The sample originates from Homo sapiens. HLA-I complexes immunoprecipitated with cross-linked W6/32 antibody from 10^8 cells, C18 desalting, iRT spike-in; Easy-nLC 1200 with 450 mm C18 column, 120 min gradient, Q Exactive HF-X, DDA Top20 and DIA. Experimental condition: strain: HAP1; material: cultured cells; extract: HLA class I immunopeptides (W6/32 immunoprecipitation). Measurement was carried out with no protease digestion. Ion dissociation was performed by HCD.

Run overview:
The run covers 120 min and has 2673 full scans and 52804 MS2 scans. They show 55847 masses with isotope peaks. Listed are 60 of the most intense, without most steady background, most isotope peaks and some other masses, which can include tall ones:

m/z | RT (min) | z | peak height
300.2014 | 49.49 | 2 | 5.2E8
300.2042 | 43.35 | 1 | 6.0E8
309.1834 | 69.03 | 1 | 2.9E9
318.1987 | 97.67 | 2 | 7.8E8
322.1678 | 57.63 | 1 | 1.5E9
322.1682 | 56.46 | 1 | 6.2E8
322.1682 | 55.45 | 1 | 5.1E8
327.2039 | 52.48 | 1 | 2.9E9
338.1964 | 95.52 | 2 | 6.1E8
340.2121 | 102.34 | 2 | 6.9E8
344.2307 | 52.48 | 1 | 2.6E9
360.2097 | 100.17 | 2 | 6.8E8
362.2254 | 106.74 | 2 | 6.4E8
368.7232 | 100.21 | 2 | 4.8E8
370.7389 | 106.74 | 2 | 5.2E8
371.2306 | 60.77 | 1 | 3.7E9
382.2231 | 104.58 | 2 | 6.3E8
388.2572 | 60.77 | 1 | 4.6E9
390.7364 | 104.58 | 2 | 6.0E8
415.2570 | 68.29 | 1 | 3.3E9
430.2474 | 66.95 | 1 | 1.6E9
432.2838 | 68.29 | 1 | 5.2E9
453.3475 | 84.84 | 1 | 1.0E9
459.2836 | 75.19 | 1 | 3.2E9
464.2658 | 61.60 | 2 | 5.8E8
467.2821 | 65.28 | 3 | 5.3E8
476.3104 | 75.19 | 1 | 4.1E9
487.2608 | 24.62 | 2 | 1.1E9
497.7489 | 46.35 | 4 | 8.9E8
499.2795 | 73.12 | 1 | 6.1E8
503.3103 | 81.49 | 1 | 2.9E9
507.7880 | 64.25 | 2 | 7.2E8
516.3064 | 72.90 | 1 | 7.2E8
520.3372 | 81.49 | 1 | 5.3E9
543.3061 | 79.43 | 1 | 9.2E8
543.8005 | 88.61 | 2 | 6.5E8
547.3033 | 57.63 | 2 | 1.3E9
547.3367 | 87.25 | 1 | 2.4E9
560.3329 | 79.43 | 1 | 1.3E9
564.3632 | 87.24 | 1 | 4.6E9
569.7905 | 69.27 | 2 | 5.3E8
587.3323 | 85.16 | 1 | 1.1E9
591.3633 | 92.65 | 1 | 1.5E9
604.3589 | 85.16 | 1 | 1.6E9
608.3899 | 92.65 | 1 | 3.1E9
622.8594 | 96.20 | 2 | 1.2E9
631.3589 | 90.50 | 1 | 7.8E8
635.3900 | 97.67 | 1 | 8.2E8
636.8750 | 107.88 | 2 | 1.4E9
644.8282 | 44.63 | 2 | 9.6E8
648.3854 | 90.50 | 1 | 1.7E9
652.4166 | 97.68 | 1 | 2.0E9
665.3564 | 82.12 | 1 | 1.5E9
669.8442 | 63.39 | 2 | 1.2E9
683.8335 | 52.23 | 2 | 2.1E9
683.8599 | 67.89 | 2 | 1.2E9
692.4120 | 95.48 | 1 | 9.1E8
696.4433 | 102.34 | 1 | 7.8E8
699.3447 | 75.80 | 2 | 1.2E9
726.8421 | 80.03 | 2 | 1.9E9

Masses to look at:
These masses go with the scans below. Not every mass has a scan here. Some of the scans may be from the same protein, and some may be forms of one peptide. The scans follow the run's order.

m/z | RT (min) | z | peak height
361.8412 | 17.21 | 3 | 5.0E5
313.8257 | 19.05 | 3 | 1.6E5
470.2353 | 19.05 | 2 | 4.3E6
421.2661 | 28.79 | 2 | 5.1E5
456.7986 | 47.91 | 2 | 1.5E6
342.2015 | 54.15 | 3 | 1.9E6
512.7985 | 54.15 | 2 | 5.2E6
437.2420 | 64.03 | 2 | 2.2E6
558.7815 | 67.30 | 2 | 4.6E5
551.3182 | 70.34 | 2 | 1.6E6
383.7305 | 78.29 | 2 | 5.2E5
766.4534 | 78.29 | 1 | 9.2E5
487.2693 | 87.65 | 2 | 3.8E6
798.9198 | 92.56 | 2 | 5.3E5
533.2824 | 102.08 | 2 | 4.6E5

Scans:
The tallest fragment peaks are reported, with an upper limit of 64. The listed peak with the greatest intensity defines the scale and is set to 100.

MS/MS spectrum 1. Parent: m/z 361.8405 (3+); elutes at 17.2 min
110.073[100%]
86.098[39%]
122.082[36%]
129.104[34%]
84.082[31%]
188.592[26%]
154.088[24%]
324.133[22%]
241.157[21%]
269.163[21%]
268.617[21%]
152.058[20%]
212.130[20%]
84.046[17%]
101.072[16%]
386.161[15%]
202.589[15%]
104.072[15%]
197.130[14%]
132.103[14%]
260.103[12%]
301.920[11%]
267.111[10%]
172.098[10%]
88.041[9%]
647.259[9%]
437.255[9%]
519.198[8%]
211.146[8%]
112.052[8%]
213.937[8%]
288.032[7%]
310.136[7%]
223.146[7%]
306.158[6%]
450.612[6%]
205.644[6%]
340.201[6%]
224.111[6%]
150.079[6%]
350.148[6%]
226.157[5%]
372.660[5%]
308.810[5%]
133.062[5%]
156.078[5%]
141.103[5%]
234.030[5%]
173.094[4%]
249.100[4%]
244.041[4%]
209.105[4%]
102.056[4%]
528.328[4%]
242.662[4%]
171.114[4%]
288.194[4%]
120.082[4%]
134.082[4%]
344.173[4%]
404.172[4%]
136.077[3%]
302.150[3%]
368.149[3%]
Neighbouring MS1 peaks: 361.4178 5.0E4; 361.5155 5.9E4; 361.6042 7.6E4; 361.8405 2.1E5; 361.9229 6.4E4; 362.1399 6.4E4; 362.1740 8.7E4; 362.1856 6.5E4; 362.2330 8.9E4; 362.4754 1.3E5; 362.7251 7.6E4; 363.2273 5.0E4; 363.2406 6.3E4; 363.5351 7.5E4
Call: HEHDQPAHL (high)
Identified fragments: 84.05 immonium E-H2O; 86.10 immonium L/I; 88.04 immonium D; 101.07 immonium Q; 102.06 immonium E; 110.07 immonium H; 132.10 y1; 202.59 b3++; 249.10 b2-H2O; 260.10 b4++; 267.11 b2; 269.16 y2; 306.16 internal PAH; 324.13 b5++; 340.20 y3; 372.66 b6++; 386.16 b3-H2O; 404.17 b3; 437.26 y4; 519.20 b4; 647.26 b5

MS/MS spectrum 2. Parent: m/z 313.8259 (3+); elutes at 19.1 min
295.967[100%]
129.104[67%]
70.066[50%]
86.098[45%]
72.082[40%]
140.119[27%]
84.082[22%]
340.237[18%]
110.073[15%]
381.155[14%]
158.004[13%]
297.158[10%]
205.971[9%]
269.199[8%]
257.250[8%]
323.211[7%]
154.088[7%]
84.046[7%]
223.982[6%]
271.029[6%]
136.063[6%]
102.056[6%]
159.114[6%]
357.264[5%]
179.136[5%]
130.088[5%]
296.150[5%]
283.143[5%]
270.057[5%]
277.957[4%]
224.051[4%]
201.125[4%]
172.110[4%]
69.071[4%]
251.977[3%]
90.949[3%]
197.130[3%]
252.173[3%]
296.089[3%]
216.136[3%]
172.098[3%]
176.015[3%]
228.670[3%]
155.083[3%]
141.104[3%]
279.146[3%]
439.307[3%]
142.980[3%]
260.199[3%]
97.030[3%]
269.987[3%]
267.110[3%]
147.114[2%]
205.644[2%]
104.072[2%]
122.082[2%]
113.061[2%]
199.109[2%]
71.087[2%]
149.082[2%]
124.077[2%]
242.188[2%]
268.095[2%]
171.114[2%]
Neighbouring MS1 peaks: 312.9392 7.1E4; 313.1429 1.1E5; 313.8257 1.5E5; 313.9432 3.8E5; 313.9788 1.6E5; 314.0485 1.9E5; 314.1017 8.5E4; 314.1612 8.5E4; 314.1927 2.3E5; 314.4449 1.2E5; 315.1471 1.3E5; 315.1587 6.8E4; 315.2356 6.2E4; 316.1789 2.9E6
Call: HEGGPDSKL (fairly high)
Identified fragments: 70.07 immonium P; 84.05 immonium E-H2O; 84.08 immonium K-NH3; 86.10 immonium L/I; 102.06 immonium E; 110.07 immonium H; 242.19 y2-H2O; 260.20 y2; 267.11 b2; 381.16 b4

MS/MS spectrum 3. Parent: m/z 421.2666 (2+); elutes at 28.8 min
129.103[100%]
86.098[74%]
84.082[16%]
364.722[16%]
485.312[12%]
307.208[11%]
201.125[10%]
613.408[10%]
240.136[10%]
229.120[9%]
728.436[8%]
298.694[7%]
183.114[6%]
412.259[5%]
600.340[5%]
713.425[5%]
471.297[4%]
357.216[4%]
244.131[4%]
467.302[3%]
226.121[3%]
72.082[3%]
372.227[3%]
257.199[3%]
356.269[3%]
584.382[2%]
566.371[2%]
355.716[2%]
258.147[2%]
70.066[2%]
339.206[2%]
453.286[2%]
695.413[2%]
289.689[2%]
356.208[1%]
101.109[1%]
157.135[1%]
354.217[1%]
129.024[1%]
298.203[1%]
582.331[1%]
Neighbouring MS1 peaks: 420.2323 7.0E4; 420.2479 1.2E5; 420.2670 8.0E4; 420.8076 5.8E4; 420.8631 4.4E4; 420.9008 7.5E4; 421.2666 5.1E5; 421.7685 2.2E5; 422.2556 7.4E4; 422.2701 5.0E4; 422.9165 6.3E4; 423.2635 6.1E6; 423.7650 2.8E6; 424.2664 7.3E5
Call: KEVLKQP (fairly high)
Identified fragments: 70.07 immonium P; 72.08 immonium V; 84.08 immonium K-NH3; 86.10 immonium L/I; 101.11 a1; 226.12 y2-H2O; 240.14 b2-H2O; 244.13 y2; 258.15 b2; 339.21 b3-H2O; 354.22 y3-H2O; 357.22 b3; 372.23 y3; 412.26 precursor-H2O++; 467.30 y4-H2O; 485.31 y4; 584.38 y5; 695.41 y6-H2O; 713.43 y6

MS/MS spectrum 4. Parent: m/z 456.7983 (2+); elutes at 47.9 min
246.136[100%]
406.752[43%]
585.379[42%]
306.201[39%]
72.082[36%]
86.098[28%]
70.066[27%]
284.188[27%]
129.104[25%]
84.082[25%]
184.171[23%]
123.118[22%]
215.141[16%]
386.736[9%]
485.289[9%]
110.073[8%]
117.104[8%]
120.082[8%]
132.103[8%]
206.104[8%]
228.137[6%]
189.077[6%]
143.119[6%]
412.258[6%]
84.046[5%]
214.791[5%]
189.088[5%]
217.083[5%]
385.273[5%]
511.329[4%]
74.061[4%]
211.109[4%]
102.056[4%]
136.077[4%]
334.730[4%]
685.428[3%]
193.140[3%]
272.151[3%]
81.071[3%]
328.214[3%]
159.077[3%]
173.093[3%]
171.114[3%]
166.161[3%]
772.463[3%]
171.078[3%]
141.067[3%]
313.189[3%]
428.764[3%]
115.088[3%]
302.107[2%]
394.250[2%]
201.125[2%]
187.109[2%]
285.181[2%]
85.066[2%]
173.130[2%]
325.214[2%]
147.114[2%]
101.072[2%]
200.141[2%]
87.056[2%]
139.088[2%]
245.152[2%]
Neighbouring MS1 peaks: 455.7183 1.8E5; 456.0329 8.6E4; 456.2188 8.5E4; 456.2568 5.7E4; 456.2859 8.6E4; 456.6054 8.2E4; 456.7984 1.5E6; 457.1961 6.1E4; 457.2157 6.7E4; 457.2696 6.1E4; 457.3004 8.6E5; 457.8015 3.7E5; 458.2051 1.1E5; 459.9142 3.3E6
Call: TIILSGLPV (low)
Identified fragments: 70.07 immonium P; 72.08 immonium V; 74.06 a1; 86.10 immonium L/I; 215.14 b2; 328.21 b3; 585.38 b6

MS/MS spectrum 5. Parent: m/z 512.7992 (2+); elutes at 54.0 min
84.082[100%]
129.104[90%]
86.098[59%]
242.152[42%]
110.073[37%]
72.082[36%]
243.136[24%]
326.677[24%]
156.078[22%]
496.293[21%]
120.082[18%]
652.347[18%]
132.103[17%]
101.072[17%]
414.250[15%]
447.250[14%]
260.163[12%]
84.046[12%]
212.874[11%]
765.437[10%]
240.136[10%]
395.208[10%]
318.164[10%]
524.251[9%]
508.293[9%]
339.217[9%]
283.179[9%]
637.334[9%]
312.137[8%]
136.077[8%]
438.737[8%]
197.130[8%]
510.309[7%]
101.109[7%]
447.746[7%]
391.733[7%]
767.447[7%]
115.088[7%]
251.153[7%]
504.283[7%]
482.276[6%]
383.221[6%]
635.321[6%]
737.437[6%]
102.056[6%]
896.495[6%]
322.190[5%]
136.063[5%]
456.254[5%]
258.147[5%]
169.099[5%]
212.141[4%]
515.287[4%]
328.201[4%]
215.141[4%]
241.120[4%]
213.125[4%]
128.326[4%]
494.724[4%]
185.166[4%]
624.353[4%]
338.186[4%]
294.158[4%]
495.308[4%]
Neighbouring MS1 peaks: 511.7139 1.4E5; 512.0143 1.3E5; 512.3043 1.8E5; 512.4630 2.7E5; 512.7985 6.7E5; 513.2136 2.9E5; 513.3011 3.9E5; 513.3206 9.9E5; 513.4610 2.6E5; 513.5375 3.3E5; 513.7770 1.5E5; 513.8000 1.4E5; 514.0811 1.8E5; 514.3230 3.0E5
Call: KEASVHIQL (fairly high)
Identified fragments: 72.08 immonium V; 84.05 immonium E-H2O; 84.08 immonium K-NH3; 86.10 immonium L/I; 101.07 immonium Q; 101.11 a1; 102.06 immonium E; 110.07 immonium H; 132.10 y1; 240.14 b2-H2O; 241.12 b2-NH3; 242.15 y2-H2O; 243.14 y2-NH3; 258.15 b2; 260.16 y2; 318.16 b6-NH3++; 326.68 b6++; 383.22 b7++; 395.21 internal ASVH; 438.74 b8-NH3++; 447.25 b8++; 447.75 b8++ 13C; 504.28 precursor-NH3++; 510.31 y4; 515.29 b5; 624.35 a6; 635.32 b6-NH3; 652.35 b6; 737.44 a7; 765.44 b7; 767.45 y7; 896.50 y8

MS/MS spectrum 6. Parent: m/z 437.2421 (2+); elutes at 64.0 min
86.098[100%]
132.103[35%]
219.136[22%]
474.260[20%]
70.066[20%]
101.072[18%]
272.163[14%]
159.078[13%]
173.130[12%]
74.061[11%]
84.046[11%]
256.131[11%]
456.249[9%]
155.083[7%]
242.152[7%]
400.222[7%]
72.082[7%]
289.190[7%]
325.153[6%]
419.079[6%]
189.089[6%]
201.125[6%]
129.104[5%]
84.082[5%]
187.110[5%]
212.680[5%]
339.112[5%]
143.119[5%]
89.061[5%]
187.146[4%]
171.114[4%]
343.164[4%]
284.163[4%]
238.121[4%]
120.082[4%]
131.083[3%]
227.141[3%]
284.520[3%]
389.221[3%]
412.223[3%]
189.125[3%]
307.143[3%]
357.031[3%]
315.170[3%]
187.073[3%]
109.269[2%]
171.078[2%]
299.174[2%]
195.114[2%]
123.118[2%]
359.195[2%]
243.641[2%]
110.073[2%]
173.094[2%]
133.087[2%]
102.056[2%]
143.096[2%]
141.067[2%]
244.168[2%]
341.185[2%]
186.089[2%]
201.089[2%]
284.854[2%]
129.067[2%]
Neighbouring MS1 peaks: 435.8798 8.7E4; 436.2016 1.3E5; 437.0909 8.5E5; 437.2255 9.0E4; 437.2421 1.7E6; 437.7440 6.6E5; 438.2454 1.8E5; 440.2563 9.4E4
Call: TGIQPGTSL (high)
Identified fragments: 70.07 immonium P; 74.06 a1; 84.05 immonium Q-NH3; 86.10 immonium L/I; 101.07 immonium Q; 131.08 a2; 132.10 y1; 141.07 b2-H2O; 143.12 internal GI-CO; 155.08 internal PG; 159.08 b2; 171.08 internal TS-H2O; 171.11 internal GI; 189.09 internal TS; 201.13 y2-H2O; 219.14 y2; 238.12 internal PGT-H2O; 242.15 internal IQ; 244.17 a3; 256.13 internal PGT; 272.16 b3; 299.17 internal GIQ; 343.16 internal PGTS; 359.20 y4-H2O; 400.22 b4; 456.25 y5-H2O; 474.26 y5

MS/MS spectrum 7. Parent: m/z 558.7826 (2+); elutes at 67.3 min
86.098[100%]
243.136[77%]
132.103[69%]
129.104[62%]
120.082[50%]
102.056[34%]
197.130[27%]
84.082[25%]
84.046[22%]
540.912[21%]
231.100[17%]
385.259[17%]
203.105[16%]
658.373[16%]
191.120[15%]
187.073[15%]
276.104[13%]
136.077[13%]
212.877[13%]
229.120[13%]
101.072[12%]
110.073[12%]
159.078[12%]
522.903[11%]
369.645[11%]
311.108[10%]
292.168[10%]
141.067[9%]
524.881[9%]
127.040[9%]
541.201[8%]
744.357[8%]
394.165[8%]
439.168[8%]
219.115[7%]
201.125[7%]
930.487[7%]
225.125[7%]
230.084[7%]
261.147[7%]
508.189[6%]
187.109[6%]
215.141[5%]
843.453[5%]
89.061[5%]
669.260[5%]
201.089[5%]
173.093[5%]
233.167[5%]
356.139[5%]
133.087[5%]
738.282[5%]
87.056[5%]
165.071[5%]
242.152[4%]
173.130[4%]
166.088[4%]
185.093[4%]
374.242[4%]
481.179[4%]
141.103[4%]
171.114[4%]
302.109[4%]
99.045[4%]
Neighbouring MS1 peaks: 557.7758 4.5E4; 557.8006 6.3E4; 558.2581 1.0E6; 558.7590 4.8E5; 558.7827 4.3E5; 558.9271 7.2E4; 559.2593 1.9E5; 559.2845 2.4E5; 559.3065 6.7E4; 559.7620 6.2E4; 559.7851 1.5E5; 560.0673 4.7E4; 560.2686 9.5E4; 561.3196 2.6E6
Call: GESGQSWPRL (high)
Identified fragments: 84.05 immonium E-H2O; 86.10 immonium L/I; 101.07 immonium Q; 102.06 immonium E; 132.10 y1; 159.08 a2; 187.07 b2; 385.26 y3; 658.37 y5; 843.45 y7; 930.49 y8

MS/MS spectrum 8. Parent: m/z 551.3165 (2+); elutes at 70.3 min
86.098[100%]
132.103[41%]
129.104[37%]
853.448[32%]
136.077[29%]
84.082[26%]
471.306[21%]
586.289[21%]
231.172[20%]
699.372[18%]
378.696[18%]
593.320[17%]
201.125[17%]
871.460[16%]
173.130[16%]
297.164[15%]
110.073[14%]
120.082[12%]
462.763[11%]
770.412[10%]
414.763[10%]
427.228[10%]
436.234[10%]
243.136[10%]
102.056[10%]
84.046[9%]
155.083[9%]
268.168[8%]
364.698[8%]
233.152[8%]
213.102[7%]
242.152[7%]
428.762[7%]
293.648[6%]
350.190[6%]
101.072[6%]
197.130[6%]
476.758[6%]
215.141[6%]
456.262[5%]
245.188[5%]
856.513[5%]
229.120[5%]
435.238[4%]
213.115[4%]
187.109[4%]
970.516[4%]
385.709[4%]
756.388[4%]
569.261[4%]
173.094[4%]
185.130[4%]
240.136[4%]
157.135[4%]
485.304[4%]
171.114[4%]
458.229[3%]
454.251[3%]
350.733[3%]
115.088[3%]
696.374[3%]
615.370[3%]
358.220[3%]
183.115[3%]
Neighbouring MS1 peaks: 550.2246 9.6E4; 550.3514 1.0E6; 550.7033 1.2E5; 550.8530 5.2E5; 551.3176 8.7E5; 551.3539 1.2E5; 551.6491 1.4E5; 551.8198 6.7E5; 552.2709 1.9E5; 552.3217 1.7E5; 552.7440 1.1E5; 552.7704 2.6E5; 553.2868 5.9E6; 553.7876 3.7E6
Call: KEEAQLATVL (high)
Identified fragments: 84.05 immonium E-H2O; 84.08 immonium K-NH3; 86.10 immonium L/I; 101.07 immonium Q; 102.06 immonium E; 132.10 y1; 155.08 internal AT-H2O; 157.14 internal LA-CO; 173.09 internal AT; 173.13 internal TV-CO; 183.12 internal TV-H2O; 185.13 internal LA; 201.13 internal TV; 231.17 y2; 240.14 b2-H2O; 242.15 internal QL; 293.65 b5++; 350.19 b6++; 385.71 b7++; 427.23 b8-H2O++; 436.23 b8++; 458.23 b4; 476.76 b9-H2O++; 569.26 b5-NH3; 586.29 b5; 699.37 b6; 770.41 b7; 853.45 b8-H2O; 871.46 b8

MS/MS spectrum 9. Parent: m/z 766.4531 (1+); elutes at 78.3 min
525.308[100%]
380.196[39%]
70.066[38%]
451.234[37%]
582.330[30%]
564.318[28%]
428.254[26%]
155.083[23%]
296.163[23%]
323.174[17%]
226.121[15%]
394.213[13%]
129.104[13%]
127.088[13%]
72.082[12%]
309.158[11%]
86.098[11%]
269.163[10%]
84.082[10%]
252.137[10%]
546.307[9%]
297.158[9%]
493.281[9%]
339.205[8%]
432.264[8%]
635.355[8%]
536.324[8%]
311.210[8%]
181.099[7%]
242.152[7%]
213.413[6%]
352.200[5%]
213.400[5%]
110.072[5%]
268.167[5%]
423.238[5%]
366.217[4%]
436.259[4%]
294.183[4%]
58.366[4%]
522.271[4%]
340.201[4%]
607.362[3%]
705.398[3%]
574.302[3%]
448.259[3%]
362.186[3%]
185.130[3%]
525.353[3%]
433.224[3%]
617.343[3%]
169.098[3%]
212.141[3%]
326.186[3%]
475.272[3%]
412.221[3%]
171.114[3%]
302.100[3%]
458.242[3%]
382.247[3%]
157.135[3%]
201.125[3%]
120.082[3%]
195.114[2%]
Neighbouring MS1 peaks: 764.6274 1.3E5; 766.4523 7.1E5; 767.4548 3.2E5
Call: ALGPPGAAL (high)
Identified fragments: 70.07 immonium P; 86.10 immonium L/I; 127.09 internal GP-CO; 155.08 internal GP; 157.14 a2; 171.11 internal LG; 185.13 b2; 195.11 internal PP; 226.12 internal PGA; 242.15 b3; 252.14 internal GPP; 268.17 internal LGP; 297.16 internal PGAA; 309.16 internal GPPG; 311.21 a4; 323.17 internal PPGA; 339.21 b4; 394.21 internal PPGAA; 428.25 y5; 436.26 b5; 475.27 b6-H2O; 493.28 b6; 525.31 y6; 536.32 a7; 546.31 b7-H2O; 564.32 b7; 582.33 y7; 607.36 a8; 617.34 b8-H2O; 635.36 b8

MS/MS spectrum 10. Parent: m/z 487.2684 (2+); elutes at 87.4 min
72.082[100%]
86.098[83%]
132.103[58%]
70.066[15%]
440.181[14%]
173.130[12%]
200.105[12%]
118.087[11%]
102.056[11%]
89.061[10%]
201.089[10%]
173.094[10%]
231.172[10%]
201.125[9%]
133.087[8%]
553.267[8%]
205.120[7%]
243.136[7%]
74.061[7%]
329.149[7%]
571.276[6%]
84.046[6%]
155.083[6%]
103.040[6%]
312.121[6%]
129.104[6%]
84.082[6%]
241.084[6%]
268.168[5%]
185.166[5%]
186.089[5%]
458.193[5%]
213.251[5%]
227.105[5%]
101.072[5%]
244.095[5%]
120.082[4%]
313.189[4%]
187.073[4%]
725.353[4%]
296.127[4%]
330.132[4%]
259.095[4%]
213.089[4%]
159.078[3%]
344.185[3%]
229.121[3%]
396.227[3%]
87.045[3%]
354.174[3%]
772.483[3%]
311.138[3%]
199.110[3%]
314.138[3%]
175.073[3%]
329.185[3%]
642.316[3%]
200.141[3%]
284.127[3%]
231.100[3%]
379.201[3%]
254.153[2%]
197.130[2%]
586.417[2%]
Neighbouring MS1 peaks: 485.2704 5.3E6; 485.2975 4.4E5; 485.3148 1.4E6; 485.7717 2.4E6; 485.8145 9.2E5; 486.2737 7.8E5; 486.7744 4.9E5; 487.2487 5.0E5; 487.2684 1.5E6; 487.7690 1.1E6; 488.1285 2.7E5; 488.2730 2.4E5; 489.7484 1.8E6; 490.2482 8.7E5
Compared with scan 8, this peptide measures about 128.10 Da lighter. Recurring here: scan 8's y1 and y2. Moved by the same mass: that scan's b4 to 330.13 (b3 here), b5 to 458.19 (b4 here), b6 to 571.28 (b5 here), b7 to 642.32 (b6 here).
Call: EEAQLATVL (high)
Identified fragments: 72.08 immonium V; 74.06 immonium T; 84.05 immonium E-H2O; 86.10 immonium L/I; 101.07 immonium Q; 102.06 a1; 132.10 y1; 155.08 internal AT-H2O; 173.09 internal AT; 173.13 internal TV-CO; 200.11 internal AQ; 201.09 internal EA; 201.13 internal TV; 231.10 a2; 231.17 y2; 241.08 b2-H2O; 259.10 b2; 311.14 internal EAQ-H2O; 312.12 b3-H2O; 313.19 internal AQL; 329.15 internal EAQ; 330.13 b3; 440.18 b4-H2O; 458.19 b4; 553.27 b5-H2O; 571.28 b5; 642.32 b6; 725.35 b7-H2O

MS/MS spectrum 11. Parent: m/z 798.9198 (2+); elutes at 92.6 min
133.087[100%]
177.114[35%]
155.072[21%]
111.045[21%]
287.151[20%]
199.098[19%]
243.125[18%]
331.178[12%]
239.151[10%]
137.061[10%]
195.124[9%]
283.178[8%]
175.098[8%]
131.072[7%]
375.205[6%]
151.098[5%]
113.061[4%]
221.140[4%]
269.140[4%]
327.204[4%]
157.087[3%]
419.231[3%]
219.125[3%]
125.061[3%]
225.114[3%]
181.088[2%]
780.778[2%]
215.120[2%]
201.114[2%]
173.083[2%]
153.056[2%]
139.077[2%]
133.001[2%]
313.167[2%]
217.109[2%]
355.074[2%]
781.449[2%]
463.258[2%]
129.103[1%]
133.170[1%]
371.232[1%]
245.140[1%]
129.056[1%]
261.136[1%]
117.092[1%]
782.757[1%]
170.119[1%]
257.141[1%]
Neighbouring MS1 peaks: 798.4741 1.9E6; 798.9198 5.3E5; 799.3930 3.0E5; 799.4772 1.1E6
Call: not identified

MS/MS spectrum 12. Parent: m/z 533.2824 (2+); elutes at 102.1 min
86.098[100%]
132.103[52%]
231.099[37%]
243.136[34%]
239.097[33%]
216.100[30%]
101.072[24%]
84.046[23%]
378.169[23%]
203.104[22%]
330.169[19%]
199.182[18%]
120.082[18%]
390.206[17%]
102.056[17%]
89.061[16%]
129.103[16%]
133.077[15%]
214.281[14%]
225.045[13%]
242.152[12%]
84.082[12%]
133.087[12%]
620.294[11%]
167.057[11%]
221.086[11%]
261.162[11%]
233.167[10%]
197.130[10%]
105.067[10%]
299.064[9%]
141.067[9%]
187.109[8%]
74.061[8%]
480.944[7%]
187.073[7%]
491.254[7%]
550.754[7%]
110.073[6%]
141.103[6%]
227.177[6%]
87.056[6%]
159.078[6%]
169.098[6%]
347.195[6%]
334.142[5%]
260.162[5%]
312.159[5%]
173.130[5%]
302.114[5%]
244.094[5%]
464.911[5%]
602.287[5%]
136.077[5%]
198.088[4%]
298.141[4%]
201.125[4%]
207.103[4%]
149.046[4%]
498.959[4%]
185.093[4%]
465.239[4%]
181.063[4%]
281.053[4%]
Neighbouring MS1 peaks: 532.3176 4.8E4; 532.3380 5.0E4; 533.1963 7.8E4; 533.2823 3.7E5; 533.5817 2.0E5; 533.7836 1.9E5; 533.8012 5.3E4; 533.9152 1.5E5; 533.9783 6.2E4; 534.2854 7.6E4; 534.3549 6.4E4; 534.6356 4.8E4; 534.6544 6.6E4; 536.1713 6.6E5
Call: TEFLEVSQL (high)
Identified fragments: 74.06 a1; 84.05 immonium E-H2O; 86.10 immonium L/I; 101.07 immonium Q; 102.06 immonium E; 120.08 immonium F; 132.10 y1; 169.10 internal VS-H2O; 187.11 internal VS; 198.09 internal SQ-H2O; 203.10 a2; 216.10 internal SQ; 231.10 b2; 233.17 internal FL-CO; 242.15 y2-H2O; 243.14 y2-NH3; 260.16 y2; 261.16 internal FL; 330.17 y3-NH3; 347.20 y3; 378.17 b3; 390.21 internal EFL; 491.25 b4; 602.29 b5-H2O; 620.29 b5

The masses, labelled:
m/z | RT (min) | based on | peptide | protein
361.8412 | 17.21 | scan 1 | HEHDQPAHL | ETFDH
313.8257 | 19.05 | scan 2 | HEGGPDSKL | GON4L
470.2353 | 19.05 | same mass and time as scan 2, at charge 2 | HEGGPDSKL | GON4L
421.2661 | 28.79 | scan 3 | KEVLKQP | -
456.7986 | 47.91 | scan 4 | TIILSGLPV (uncertain) | SLC7A5, if the peptide is right
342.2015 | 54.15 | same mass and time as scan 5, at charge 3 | KEASVHIQL | ITGA4
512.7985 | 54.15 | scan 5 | KEASVHIQL | ITGA4
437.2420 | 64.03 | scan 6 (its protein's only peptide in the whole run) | TGIQPGTSL | RCE1 (rests on one peptide)
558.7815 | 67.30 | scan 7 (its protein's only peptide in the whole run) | GESGQSWPRL | PTGES3 (rests on one peptide)
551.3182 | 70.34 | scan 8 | KEEAQLATVL | B4GAT1
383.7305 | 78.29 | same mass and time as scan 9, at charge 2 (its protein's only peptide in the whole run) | ALGPPGAAL | KREMEN2 (rests on one peptide)
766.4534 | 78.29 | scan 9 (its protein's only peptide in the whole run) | ALGPPGAAL | KREMEN2 (rests on one peptide)
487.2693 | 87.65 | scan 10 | EEAQLATVL | B4GAT1
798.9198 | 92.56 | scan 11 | unlabelled | -
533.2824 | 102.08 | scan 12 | TEFLEVSQL | PLD2

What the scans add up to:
- Scans 8 and 10: 2 peptides of Beta-1,4-glucuronyltransferase 1 (B4GAT1, O43505). These scans cover residues 129-138 of its 415 residues.